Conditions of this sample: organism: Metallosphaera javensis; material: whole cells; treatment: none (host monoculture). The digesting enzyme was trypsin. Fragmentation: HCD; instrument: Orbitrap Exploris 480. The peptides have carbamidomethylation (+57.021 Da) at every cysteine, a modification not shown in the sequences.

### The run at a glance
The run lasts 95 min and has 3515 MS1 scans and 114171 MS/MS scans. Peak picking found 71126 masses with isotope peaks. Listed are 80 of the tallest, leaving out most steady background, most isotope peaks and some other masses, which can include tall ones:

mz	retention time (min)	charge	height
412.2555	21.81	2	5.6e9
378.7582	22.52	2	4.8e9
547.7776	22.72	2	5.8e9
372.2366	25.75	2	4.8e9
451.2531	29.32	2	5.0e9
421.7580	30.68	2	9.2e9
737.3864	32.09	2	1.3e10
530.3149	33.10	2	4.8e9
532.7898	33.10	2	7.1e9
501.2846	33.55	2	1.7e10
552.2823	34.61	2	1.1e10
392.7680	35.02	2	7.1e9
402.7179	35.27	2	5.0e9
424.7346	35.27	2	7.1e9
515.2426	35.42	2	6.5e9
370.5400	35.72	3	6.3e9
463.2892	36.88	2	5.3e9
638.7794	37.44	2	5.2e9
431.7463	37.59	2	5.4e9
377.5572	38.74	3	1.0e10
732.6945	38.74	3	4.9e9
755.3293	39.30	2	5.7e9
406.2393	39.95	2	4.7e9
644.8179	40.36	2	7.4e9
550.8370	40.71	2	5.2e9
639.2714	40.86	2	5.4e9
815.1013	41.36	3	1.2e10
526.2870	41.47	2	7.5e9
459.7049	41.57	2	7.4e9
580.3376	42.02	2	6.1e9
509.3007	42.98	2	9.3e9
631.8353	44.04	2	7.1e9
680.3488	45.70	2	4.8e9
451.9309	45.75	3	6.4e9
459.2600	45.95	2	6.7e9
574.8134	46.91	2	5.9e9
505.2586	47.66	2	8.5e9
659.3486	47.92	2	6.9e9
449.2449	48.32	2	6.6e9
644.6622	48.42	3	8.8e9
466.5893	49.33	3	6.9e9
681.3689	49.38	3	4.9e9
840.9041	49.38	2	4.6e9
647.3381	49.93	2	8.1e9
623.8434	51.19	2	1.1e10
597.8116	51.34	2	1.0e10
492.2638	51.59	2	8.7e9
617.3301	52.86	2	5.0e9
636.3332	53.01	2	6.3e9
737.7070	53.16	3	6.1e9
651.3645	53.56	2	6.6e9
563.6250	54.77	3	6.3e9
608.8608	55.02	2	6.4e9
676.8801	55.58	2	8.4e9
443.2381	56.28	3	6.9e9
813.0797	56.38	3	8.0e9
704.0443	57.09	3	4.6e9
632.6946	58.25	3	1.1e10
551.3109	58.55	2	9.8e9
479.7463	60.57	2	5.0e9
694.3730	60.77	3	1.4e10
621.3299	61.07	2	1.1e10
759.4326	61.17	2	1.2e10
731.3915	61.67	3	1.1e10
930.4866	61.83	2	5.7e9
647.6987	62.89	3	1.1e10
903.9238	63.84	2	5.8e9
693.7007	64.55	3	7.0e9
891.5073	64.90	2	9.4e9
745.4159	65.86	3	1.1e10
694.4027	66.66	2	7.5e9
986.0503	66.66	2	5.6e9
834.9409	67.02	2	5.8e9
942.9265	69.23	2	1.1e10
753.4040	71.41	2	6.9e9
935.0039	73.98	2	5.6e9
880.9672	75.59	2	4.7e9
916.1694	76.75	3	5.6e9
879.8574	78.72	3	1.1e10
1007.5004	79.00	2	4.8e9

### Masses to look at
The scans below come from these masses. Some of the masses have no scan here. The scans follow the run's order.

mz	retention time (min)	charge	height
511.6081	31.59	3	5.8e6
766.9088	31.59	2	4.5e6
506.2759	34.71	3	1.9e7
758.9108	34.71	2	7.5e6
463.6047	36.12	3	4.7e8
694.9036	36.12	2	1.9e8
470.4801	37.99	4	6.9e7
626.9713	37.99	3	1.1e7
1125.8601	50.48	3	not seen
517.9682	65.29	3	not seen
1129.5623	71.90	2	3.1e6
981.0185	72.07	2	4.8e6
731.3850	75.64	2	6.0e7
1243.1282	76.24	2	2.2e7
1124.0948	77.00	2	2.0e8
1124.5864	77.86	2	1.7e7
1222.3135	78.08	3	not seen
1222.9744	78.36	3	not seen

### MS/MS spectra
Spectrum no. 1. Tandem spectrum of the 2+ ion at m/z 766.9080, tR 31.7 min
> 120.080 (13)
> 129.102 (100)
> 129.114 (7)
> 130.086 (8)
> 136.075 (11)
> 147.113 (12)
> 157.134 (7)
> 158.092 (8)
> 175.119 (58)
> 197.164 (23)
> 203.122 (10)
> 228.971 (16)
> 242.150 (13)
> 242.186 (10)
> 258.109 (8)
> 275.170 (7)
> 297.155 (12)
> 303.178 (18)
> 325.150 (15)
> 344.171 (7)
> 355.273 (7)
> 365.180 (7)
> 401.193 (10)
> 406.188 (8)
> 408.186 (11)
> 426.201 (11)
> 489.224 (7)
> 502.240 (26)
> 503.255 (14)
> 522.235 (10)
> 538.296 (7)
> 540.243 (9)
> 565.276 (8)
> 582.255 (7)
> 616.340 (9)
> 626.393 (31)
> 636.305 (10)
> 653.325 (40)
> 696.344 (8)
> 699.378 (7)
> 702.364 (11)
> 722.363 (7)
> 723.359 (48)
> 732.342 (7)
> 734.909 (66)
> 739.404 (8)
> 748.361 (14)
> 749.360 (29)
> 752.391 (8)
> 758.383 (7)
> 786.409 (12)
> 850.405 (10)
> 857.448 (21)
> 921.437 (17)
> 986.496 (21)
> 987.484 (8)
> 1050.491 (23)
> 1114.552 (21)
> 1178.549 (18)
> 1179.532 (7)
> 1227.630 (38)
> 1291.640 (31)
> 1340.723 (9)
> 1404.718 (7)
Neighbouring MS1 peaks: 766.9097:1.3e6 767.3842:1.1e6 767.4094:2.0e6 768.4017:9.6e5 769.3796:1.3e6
Interpretation: KILQEASM[+15.9949]IAEQR
Reliability: 0.99
Peak annotations:
  129.114 immonium R
  158.092 y1-17
  175.119 y1
  242.186 b2
  303.178 y2
  355.273 b3
  503.255 y4
  616.340 y5
  699.378 y6-64
  734.909 precursor-64(2+)
  758.383 precursor-17(2+)
  786.409 y7-64
  850.405 y7
  857.448 y8-64
  921.437 y8
  986.496 y9-64
  1050.491 y9
  1114.552 y10-64
  1178.549 y10
  1227.630 y11-64
  1291.640 y11
  1340.723 y12-64
  1404.718 y12

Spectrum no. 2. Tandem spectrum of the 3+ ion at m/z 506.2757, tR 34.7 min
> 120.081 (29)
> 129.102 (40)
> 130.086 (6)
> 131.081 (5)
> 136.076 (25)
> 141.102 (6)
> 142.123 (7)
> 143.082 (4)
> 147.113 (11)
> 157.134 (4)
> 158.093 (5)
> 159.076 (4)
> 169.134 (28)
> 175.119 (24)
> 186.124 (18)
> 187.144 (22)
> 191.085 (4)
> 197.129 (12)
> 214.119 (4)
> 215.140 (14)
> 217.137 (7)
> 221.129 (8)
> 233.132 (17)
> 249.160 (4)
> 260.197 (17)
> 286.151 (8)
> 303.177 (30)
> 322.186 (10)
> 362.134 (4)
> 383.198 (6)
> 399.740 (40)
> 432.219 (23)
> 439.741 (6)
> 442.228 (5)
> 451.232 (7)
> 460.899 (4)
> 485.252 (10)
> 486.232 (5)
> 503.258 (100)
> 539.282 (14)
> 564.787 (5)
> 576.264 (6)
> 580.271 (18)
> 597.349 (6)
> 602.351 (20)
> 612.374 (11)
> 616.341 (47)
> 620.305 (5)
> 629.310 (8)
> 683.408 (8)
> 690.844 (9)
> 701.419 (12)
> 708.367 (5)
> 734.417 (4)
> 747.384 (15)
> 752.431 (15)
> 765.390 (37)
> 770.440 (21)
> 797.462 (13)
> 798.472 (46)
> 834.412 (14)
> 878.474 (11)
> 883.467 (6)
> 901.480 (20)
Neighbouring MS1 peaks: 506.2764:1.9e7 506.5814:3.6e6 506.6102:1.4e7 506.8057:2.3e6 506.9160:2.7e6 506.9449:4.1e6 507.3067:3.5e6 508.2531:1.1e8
Compared with scan 1, the neutral mass is about 16.00 Da lighter. Recurring here: that scan's y1, y2, y4 and y5. Shifted by that mass: that scan's y7 to 834.412.
Interpretation: KILQEASMIAEQR
Reliability: 0.99
Peak annotations:
  131.081 int. AS-28
  158.093 y1-17
  159.076 int. AS
  169.134 b3-18(2+)
  175.119 y1
  286.151 y2-17
  303.177 y2
  432.219 y3
  442.228 int. LQEA
  486.232 y4-17
  503.258 y4
  612.374 b5
  616.341 y5
  629.310 y11-18(2+)
  683.408 b6
  747.384 y6
  752.431 b7-18
  770.440 b7
  834.412 y7
  883.467 b8-18
  901.480 b8

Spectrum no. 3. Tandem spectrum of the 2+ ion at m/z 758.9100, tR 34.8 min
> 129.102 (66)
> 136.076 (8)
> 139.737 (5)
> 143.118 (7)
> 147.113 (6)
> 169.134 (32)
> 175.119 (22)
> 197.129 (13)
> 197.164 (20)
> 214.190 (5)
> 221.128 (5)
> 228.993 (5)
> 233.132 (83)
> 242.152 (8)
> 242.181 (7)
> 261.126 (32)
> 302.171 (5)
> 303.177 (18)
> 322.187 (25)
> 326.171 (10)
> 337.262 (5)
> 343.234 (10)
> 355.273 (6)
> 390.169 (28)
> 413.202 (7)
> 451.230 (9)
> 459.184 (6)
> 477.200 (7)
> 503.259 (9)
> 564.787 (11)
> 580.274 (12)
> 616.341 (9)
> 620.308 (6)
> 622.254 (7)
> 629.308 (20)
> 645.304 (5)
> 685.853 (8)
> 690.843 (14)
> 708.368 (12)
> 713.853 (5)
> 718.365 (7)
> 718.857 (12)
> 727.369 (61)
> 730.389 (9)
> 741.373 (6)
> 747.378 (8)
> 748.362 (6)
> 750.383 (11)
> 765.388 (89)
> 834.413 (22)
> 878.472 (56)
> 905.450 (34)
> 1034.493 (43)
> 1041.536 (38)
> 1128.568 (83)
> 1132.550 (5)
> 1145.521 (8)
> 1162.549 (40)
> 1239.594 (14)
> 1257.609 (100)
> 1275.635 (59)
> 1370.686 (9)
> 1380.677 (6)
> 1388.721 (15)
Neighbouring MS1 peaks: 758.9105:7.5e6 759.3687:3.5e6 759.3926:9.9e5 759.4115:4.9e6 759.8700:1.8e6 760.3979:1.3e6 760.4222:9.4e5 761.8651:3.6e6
The same neutral mass as scan 2, at another charge and at about the same time. The peaks in common include that scan's y1, y2, y4, y5, y6 and y7.
Interpretation: KILQEASMIAEQR
Reliability: 0.99
Peak annotations:
  175.119 y1
  214.190 a2
  303.177 y2
  337.262 b3-18
  355.273 b3
  503.259 y4
  616.341 y5
  685.853 y12-18(2+)
  747.378 y6
  834.413 y7
  905.450 y8
  1034.493 y9
  1145.521 y10-17
  1162.549 y10
  1275.635 y11
  1388.721 y12

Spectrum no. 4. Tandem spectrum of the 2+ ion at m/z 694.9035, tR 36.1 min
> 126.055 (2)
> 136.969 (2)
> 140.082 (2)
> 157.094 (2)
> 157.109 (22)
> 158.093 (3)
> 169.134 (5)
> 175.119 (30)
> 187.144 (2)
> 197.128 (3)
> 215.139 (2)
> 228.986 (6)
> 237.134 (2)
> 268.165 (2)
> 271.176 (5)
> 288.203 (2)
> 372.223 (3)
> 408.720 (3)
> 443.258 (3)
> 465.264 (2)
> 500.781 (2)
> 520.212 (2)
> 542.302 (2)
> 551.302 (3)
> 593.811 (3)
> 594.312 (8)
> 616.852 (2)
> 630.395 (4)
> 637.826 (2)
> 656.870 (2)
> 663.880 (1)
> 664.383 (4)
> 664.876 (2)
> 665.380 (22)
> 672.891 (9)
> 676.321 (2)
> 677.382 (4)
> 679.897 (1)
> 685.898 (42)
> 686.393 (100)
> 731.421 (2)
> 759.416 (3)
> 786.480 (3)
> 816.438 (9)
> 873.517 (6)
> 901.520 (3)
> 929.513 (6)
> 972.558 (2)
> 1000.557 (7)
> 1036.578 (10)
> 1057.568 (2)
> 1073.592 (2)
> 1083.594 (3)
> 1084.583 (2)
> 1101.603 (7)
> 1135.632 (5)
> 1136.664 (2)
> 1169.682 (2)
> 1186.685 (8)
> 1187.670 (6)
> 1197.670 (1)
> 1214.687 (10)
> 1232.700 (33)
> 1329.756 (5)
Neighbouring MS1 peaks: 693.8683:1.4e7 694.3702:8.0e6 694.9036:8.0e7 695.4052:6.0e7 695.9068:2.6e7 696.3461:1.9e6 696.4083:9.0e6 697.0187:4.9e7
Interpretation: RPVYSGVGIATLR
Reliability: 0.99
Peak annotations:
  157.109 y1-18
  158.093 y1-17
  169.134 int. PV-28
  175.119 y1
  187.144 int. TL-28
  197.128 int. PV
  215.139 int. TL
  237.134 b2-17
  271.176 y2-17
  288.203 y2
  372.223 y3-17
  408.720 b8(2+)
  443.258 y4-17
  465.264 b9(2+)
  500.781 b10(2+)
  542.302 b11-18(2+)
  551.302 b11(2+)
  616.852 y12(2+)
  630.395 y6
  685.898 precursor-18(2+)
  686.393 precursor-17(2+)
  731.421 a7
  759.416 b7
  786.480 y8
  816.438 b8
  873.517 y9
  901.520 a9
  929.513 b9
  972.558 a10
  1000.557 b10
  1036.578 y10
  1083.594 b11-18
  1084.583 b11-17
  1101.603 b11
  1135.632 y11
  1197.670 b12-17
  1214.687 b12
  1232.700 y12

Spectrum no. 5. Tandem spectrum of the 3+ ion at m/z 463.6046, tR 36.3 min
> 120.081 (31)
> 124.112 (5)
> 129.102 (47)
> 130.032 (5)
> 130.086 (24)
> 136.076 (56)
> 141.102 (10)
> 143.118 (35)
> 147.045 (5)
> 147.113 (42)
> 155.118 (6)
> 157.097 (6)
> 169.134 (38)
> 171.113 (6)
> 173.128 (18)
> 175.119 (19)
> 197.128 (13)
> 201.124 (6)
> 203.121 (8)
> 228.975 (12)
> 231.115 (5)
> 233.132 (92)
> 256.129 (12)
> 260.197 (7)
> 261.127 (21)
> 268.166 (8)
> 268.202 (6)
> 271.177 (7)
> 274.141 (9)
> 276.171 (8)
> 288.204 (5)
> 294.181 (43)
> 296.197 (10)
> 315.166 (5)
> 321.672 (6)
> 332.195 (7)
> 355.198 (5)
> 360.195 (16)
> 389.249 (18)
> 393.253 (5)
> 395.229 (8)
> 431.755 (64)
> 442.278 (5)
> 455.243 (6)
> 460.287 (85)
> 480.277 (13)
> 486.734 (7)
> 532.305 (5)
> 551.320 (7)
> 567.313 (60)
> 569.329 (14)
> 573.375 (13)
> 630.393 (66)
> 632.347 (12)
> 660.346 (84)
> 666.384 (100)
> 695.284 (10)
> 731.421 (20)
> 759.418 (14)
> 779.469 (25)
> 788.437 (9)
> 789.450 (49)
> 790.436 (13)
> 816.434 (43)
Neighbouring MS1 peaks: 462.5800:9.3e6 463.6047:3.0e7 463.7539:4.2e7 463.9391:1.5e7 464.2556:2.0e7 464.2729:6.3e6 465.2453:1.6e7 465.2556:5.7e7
Same neutral mass as scan 4, in a different charge state and at about the same time. Shared peaks include that scan's b7, b8, y1, y2 and y6.
Interpretation: RPVYSGVGIATLR
Reliability: 0.99
Peak annotations:
  136.076 immonium Y
  175.119 y1
  271.177 y2-17
  288.204 y2
  321.672 b6-18(2+)
  389.249 y3
  442.278 y4-18
  460.287 y4
  573.375 y5
  630.393 y6
  632.347 a6
  660.346 b6
  731.421 a7
  759.418 b7
  788.437 a8
  816.434 b8

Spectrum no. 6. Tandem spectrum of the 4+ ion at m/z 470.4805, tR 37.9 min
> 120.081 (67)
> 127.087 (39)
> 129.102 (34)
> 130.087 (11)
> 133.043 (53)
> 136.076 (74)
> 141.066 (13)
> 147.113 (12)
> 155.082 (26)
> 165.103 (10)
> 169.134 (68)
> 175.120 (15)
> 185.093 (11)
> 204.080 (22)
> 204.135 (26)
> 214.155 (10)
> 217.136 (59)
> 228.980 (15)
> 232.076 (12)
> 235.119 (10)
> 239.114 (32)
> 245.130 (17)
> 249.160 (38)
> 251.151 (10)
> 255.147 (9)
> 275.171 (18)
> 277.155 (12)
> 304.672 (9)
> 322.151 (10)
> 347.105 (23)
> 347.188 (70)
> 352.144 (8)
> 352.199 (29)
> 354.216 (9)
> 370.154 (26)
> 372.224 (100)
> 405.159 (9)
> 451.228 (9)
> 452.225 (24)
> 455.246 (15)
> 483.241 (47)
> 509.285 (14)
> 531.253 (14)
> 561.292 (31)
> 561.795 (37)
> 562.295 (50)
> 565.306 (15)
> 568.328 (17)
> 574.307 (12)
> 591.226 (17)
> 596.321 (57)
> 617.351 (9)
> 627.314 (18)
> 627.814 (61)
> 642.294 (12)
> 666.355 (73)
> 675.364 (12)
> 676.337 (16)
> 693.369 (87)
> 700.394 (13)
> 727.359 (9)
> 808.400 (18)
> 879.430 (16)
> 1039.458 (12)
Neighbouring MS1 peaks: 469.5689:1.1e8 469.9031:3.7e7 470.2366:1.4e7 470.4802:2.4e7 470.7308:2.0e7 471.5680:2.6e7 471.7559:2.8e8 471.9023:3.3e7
Interpretation: LMTHLPFCADPSHPAGK
Reliability: 0.99
Peak annotations:
  120.081 immonium F
  129.102 y1-18
  130.087 y1-17
  133.043 immonium C(cam)
  147.113 y1
  204.135 y2
  217.136 a2
  245.130 b2
  255.147 y5(2+)
  275.171 y3
  322.151 int. PSH
  347.105 int. CAD
  347.188 b6(2+)
  352.144 int. MTH-18
  352.199 int. THL
  354.216 y4-18
  370.154 int. MTH
  372.224 y4
  405.159 int. PFC
  455.246 a4
  483.241 b4
  509.285 y5
  568.328 a5
  591.226 int. PFCAD
  596.321 b5
  642.294 b11(2+)
  675.364 b6-18
  676.337 y7-17
  693.369 b6
  808.400 y8
  879.430 y9
  1039.458 y10

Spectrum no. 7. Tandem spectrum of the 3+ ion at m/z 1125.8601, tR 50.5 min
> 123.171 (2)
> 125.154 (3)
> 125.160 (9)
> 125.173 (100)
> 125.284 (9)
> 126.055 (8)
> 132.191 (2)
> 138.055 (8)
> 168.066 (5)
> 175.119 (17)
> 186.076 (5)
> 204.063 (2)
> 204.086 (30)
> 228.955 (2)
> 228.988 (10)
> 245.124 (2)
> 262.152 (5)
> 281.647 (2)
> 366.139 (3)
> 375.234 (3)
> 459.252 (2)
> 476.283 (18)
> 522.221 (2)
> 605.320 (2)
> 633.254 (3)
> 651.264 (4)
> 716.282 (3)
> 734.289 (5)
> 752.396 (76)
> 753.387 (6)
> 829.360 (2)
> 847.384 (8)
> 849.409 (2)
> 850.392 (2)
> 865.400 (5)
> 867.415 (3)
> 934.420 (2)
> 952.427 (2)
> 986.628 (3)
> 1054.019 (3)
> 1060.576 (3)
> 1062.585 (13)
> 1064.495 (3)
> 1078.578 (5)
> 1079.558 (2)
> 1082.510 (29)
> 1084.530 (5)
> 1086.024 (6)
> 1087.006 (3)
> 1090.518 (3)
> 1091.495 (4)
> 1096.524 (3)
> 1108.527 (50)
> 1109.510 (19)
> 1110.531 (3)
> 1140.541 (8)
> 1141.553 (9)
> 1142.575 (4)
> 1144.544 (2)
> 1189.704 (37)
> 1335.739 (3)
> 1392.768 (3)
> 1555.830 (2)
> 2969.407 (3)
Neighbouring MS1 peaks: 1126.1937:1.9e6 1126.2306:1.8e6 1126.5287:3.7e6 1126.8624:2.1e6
Interpretation: no reliable match

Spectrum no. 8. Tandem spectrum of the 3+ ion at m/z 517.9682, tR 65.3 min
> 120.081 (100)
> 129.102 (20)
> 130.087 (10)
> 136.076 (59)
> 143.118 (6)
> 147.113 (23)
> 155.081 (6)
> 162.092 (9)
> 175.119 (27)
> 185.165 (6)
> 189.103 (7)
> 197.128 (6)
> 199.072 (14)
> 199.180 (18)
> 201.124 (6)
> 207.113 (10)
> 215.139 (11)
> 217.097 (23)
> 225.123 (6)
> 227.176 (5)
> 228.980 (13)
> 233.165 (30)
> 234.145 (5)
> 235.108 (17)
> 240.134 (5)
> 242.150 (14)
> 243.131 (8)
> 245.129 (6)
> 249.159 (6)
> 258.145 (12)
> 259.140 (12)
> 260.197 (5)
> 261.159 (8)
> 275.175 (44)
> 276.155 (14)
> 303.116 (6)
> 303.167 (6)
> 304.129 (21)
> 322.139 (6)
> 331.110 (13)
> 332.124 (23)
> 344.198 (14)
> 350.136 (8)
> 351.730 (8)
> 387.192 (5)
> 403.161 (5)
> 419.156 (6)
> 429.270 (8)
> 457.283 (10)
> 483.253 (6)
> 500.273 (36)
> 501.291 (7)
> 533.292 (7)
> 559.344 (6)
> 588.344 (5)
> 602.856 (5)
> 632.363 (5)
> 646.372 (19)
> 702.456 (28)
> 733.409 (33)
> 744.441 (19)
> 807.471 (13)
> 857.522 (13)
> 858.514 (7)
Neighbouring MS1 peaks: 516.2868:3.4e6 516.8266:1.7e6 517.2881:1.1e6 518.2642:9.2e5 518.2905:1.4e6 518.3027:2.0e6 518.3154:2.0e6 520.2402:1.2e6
Interpretation: FLSSFILGLVKGDR
Reliability: 0.90
Peak annotations:
  120.081 immonium F
  175.119 y1
  233.165 a2
  261.159 b2
  304.129 int. SSF-18
  322.139 int. SSF
  429.270 y8(2+)
  559.344 y10(2+)
  602.856 y11(2+)
  646.372 y12(2+)
  744.441 y7
  857.522 y8

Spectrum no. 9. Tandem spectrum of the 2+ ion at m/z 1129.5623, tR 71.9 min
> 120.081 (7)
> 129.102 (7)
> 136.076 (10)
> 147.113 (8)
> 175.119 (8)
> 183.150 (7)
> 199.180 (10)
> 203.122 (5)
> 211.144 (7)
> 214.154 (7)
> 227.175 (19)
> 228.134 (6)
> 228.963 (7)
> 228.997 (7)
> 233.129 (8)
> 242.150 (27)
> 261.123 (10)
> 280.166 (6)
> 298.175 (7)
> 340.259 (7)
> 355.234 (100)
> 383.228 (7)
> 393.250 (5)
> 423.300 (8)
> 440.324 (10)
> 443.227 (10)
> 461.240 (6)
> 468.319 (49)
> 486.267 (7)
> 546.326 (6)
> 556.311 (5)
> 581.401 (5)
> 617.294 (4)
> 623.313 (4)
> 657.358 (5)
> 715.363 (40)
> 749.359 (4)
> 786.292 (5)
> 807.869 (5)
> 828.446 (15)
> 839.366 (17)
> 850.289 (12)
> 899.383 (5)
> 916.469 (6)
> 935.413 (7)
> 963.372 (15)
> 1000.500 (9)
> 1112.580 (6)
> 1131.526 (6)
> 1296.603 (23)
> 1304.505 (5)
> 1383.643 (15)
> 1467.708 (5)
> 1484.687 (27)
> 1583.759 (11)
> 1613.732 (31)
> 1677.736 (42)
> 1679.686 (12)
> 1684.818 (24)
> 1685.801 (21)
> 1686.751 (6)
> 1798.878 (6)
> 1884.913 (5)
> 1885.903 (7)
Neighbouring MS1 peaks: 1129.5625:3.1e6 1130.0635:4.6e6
Interpretation: ILQLIPGMNM[+15.9949]MGDIPEDQVK
Reliability: 0.55
Could also be: ILQLIPGM[+15.9949]NMMGDIPEDQVK (0.40); ILQLIPGMNMM[+15.9949]GDIPEDQVK (0.05)
Peak annotations (best match):
  129.102 y1-18
  147.113 y1
  183.150 int. IP-28
  199.180 a2
  211.144 int. IP
  214.154 int. LQ-28
  227.175 b2
  228.134 int. QV
  242.150 int. LQ
  355.234 b3
  440.324 a4
  468.319 b4
  581.401 b5
  715.363 y6
  828.446 y7
  839.366 y15(2+)
  1000.500 y9
  1131.526 y10
  1613.732 y15-64
  1677.736 y15
  1885.903 y17-18

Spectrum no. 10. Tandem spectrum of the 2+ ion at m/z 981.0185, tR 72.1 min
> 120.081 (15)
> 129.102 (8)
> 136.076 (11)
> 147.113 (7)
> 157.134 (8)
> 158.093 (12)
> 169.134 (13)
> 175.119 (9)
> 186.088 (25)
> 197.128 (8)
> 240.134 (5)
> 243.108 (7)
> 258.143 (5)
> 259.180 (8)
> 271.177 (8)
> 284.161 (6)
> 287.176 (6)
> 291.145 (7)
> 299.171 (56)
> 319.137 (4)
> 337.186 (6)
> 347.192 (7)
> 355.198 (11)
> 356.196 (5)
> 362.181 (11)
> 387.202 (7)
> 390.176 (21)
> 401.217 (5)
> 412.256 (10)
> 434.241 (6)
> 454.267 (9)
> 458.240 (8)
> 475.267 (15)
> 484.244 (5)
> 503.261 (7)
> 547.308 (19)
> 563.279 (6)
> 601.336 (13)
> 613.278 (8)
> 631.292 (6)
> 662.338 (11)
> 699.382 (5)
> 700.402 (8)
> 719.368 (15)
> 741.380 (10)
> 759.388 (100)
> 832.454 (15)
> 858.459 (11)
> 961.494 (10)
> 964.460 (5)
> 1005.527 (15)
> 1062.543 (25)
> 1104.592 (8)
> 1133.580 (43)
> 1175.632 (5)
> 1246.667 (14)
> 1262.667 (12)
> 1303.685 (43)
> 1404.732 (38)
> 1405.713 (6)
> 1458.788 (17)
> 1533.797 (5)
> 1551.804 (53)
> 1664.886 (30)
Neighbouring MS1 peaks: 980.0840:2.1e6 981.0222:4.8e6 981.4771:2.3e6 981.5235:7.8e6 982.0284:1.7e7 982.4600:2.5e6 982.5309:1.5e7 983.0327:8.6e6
Interpretation: AIGGGFPVSAVFVPDSIAEK
Reliability: 0.99
Peak annotations:
  120.081 immonium F
  129.102 y1-18
  147.113 y1
  157.134 a2
  258.143 y2-18
  271.177 a4
  284.161 int. PVS
  299.171 b4
  347.192 y3
  355.198 int. PVSA
  356.196 b5
  401.217 int. GFPV
  454.267 int. PVSAV
  475.267 a6
  484.244 int. PDSIA
  503.261 b6
  547.308 y5
  601.336 int. PVSAVF
  662.338 y6
  699.382 b8
  741.380 y7-18
  759.388 y7
  858.459 y8
  1005.527 y9
  1104.592 y10
  1175.632 y11
  1262.667 y12
  1458.788 y14

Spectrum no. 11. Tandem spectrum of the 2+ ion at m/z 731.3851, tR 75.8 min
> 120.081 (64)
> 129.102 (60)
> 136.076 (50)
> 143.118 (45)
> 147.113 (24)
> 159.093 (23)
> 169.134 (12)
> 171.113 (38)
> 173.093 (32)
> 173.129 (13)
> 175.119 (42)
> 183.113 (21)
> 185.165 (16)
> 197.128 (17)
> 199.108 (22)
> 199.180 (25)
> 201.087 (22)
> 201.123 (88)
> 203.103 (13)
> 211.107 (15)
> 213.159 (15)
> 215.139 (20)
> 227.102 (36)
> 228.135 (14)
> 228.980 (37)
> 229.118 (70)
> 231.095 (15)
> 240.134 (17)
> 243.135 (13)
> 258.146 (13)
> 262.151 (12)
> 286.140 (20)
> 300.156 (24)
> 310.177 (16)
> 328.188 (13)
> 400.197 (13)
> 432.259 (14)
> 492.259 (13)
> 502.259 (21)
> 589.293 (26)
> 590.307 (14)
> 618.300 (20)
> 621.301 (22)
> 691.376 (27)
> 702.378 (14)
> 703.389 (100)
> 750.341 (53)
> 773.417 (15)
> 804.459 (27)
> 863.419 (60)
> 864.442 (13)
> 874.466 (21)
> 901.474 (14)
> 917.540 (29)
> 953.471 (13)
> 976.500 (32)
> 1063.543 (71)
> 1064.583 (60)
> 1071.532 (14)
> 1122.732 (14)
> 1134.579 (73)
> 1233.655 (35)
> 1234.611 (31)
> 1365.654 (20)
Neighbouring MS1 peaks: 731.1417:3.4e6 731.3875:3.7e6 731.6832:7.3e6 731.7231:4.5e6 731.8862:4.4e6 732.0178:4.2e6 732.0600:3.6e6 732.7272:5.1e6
Interpretation: EVVASLLEEVMSR
Reliability: 0.99
Peak annotations:
  175.119 y1
  201.123 a2
  211.107 b2-18
  229.118 b2
  240.134 int. VAS-18
  258.146 int. VAS
  262.151 y2
  310.177 b3-18
  328.188 b3
  492.259 y4
  621.301 y5
  750.341 y6
  863.419 y7
  976.500 y8
  1063.543 y9
  1134.579 y10
  1233.655 y11
Another precursor seems to contribute: IGEILGLHEDQLTALSTPER [z=3] - b2 171.113, b3 300.156, y4 502.259, y5 589.293, y6 702.378, y7 773.417, y8 874.466

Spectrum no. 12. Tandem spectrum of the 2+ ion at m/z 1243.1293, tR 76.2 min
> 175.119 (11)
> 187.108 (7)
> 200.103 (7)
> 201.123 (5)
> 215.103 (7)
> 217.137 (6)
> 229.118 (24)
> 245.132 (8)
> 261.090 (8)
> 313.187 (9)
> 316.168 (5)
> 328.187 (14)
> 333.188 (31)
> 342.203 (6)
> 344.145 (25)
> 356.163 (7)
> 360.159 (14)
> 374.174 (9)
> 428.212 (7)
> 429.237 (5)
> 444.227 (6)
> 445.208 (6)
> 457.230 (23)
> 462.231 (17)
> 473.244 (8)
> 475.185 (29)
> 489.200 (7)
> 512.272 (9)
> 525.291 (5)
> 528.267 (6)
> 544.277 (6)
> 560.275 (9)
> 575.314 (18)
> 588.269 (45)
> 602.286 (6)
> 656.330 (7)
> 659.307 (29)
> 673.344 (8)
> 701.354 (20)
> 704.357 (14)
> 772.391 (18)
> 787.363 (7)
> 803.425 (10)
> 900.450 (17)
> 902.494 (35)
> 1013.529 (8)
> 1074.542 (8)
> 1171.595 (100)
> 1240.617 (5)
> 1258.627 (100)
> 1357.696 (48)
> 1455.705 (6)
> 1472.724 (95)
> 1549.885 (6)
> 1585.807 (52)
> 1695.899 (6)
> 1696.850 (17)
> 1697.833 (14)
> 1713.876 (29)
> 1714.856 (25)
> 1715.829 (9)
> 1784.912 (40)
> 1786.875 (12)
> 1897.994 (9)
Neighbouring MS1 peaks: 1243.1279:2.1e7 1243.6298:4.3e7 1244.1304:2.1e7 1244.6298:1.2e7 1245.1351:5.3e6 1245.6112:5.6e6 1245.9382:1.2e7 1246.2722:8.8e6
Interpretation: IDVEMLAQIDVSPGDVVEIEGTR
Reliability: 0.99
Peak annotations:
  175.119 y1
  187.108 int. VS
  200.103 int. AQ
  201.123 a2
  215.103 int. DV
  217.137 int. ML-28
  229.118 b2
  245.132 int. ML
  261.090 int. EM
  313.187 int. LAQ
  316.168 int. MLA
  328.187 b3
  333.188 y3
  342.203 int. VEI
  344.145 int. DVE
  356.163 int. EML-18
  360.159 int. VEM
  374.174 int. EML
  428.212 int. AQID
  429.237 a4
  444.227 int. MLAQ
  445.208 y4-17
  457.230 b4
  462.231 y4
  473.244 int. VEML
  475.185 int. DVEM
  560.275 a5
  575.314 y5
  588.269 b5
  701.354 b6
  704.357 y6
  772.391 b7
  803.425 y7
  900.450 b8
  902.494 y8
  1013.529 b9
  1074.542 y10
  1171.595 y11
  1240.617 y12-18
  1258.627 y12
  1357.696 y13
  1455.705 y14-17
  1472.724 y14
  1585.807 y15
  1696.850 y16-17
  1713.876 y16
  1784.912 y17
  1897.994 y18

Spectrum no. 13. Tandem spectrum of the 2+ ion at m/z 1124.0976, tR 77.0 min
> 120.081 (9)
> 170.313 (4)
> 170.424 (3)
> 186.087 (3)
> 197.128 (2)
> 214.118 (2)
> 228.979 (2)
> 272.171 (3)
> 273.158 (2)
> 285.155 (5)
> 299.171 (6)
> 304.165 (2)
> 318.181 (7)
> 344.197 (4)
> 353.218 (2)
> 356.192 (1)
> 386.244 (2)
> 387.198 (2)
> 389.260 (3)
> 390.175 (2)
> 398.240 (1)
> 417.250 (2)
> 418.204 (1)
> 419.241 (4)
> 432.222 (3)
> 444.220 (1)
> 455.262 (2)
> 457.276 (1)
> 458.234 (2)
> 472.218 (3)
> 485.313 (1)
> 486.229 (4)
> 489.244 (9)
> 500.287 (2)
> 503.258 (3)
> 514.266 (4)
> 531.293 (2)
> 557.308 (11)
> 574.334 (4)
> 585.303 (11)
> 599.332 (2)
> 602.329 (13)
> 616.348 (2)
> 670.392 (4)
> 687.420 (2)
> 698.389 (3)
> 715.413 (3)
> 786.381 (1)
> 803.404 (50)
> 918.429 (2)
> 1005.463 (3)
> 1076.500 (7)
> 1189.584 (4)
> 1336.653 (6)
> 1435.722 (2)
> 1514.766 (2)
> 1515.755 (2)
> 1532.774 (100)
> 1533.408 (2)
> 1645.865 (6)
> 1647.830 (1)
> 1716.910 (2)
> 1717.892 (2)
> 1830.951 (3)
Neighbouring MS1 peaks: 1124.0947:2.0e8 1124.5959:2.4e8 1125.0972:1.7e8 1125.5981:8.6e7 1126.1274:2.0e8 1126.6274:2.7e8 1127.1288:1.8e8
Interpretation: IGFVNAIPVFIASDPTGEFPR
Reliability: 0.99
Peak annotations:
  120.081 immonium F
  186.087 int. NA
  197.128 int. PV
  214.118 int. VN
  272.171 y2
  285.155 int. VNA
  299.171 int. NAI
  304.165 int. GFV
  318.181 b3
  344.197 int. PVF
  398.240 int. VNAI
  417.250 b4
  419.241 y3
  432.222 int. FVNA
  514.266 b5-17
  531.293 b5
  574.334 a6
  585.303 b6-17
  602.329 b6
  687.420 a7
  698.389 b7-17
  715.413 b7
  786.381 y7-17
  803.404 y7
  918.429 y8
  1005.463 y9
  1076.500 y10
  1189.584 y11
  1336.653 y12
  1435.722 y13
  1514.766 y14-18
  1515.755 y14-17
  1532.774 y14
  1645.865 y15
  1716.910 y16
  1830.951 y17

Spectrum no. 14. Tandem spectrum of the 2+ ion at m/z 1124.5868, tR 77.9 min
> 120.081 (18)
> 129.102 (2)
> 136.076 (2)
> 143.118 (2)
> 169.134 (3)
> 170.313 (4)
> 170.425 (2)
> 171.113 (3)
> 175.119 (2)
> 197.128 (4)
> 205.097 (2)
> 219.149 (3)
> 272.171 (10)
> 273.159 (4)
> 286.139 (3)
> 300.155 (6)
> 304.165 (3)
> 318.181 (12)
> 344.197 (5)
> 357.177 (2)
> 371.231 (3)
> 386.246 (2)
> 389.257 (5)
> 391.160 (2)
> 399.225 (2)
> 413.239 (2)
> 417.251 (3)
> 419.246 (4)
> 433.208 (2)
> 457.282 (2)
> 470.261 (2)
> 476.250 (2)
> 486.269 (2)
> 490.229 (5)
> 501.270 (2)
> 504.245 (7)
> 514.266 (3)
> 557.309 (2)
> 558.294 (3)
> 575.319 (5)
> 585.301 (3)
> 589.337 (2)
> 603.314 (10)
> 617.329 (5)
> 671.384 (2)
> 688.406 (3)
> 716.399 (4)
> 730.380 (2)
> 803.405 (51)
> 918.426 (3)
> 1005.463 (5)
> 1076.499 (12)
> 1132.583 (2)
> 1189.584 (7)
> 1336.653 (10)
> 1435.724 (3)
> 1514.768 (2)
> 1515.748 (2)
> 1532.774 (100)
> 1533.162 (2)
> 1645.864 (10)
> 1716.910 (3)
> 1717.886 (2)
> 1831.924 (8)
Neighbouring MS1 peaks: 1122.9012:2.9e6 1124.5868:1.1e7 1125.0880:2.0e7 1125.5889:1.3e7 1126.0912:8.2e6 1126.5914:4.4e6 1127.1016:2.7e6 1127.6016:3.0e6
Compared with scan 13, this peptide measures about 0.98 Da heavier. Recurring here: scan 13's y9, y10, y11, y12, y13, y14, y15 and y16. Shifted by that mass: that scan's b6 to 603.314, b7 to 716.399, y17 to 1831.924.
Interpretation: IGFVN[+0.9840]AIPVFIASDPTGEFPR
Reliability: 0.95
Peak annotations:
  120.081 immonium F
  143.118 a2
  169.134 int. PV-28
  171.113 b2
  175.119 y1
  197.128 int. PV
  205.097 int. GF
  272.171 y2
  286.139 int. VN[+0.9840]A
  300.155 int. N[+0.9840]AI
  304.165 int. GFV
  318.181 b3
  344.197 int. PVF
  389.257 a4
  399.225 int. VN[+0.9840]AI
  417.251 b4
  433.208 int. FVN[+0.9840]A
  457.282 int. IPVF
  514.266 b5-18
  575.319 a6
  585.301 b6-18
  603.314 b6
  688.406 a7
  716.399 b7
  803.405 y7
  918.426 y8
  1005.463 y9
  1076.499 y10
  1189.584 y11
  1336.653 y12
  1435.724 y13
  1514.768 y14-18
  1515.748 y14-17
  1532.774 y14
  1645.864 y15
  1716.910 y16
  1831.924 y17

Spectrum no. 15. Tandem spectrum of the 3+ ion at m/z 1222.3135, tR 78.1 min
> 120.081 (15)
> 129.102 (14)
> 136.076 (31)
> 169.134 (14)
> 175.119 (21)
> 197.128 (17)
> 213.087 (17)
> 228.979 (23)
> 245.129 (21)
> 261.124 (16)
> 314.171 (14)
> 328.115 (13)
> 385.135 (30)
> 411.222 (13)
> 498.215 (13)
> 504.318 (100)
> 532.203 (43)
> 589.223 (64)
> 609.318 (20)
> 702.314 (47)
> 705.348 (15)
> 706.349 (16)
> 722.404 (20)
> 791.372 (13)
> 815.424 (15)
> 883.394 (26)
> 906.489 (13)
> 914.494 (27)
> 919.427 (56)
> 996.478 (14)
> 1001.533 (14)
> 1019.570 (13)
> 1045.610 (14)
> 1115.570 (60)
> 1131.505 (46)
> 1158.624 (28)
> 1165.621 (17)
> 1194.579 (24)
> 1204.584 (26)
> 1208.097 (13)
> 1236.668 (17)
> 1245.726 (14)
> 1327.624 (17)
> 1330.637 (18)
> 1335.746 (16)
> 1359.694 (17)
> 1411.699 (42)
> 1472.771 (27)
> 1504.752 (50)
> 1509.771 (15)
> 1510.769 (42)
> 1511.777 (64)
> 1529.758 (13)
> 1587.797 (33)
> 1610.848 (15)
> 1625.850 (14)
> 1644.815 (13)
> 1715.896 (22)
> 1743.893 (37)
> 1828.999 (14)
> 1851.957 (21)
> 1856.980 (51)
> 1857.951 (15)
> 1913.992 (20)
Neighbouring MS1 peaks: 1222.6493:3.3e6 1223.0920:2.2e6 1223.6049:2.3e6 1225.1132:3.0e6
Interpretation: LNHMIITTLQAVSGAGYNGLSFMSITNNVIPFIK
Reliability: 0.90
Peak annotations:
  120.081 immonium F
  129.102 y1-18
  136.076 immonium Y
  504.318 y4
  609.318 b5
  722.404 b6
  906.489 b8-18
  1019.570 b9-18
  1045.610 y9
  1165.621 b10
  1236.668 b11
  1245.726 y11
  1335.746 b12
  1610.848 y14

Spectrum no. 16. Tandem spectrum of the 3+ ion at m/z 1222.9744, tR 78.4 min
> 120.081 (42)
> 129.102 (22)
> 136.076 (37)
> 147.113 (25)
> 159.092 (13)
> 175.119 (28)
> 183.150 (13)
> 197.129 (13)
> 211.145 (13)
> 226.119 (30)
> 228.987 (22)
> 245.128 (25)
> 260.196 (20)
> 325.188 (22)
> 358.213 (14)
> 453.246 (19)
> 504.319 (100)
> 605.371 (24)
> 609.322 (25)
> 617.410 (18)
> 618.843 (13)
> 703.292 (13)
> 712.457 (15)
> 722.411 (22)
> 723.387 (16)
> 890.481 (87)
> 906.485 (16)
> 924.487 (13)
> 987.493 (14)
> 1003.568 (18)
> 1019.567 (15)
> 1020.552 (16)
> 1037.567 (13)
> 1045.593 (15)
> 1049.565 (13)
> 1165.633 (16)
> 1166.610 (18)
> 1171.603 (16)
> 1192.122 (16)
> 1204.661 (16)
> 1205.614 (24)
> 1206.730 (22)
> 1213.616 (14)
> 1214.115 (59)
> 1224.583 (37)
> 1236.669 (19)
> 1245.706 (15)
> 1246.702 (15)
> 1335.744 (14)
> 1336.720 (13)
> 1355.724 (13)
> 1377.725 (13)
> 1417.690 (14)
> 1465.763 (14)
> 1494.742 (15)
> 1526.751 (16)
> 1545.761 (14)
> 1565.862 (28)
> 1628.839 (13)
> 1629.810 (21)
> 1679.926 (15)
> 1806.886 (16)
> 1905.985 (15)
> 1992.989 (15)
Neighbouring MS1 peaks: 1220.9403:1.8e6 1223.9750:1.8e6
Interpretation: LNHMIITTLQAVSGAGYN[+0.9840]GLSFMSITNNVIPFIK isolated at M+1
Reliability: 0.60
Could also be: LNHMIITTLQAVSGAGYNGLSFMSITNN[+0.9840]VIPFIK isolated at M+1 (0.15); LNHMIITTLQAVSGAGYNGLSFMSITN[+0.9840]NVIPFIK isolated at M+1 (0.15)
Peak annotations (best match):
  120.081 immonium F
  129.102 y1-18
  136.076 immonium Y
  147.113 y1
  260.196 y2
  358.213 int. MII
  504.319 y4
  609.322 b5
  617.410 y5
  618.843 b11(2+)
  722.411 b6
  906.485 b8-18
  924.487 b8
  1019.567 b9-18
  1020.552 b9-17
  1037.567 b9
  1045.593 y9
  1165.633 b10
  1236.669 b11
  1245.706 y11
  1246.702 y11+i
  1335.744 b12

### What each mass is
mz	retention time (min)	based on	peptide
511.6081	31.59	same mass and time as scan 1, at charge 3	KILQEASM[+15.9949]IAEQR
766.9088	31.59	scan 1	KILQEASM[+15.9949]IAEQR
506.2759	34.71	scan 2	KILQEASMIAEQR
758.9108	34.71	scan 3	KILQEASMIAEQR
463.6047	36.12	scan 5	RPVYSGVGIATLR
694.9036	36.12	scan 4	RPVYSGVGIATLR
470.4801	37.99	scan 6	LMTHLPFCADPSHPAGK
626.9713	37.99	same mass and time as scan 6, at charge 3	LMTHLPFCADPSHPAGK
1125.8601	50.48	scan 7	unknown
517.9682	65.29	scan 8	FLSSFILGLVKGDR
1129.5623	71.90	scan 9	ILQLIPGMNM[+15.9949]MGDIPEDQVK (site uncertain)
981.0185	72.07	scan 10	AIGGGFPVSAVFVPDSIAEK
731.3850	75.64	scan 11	EVVASLLEEVMSR
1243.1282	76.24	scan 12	IDVEMLAQIDVSPGDVVEIEGTR
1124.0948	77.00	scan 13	IGFVNAIPVFIASDPTGEFPR
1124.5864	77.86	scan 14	IGFVN[+0.9840]AIPVFIASDPTGEFPR
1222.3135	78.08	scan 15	LNHMIITTLQAVSGAGYNGLSFMSITNNVIPFIK
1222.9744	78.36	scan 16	LNHMIITTLQAVSGAGYN[+0.9840]GLSFMSITNNVIPFIK isolated at M+1 (uncertain)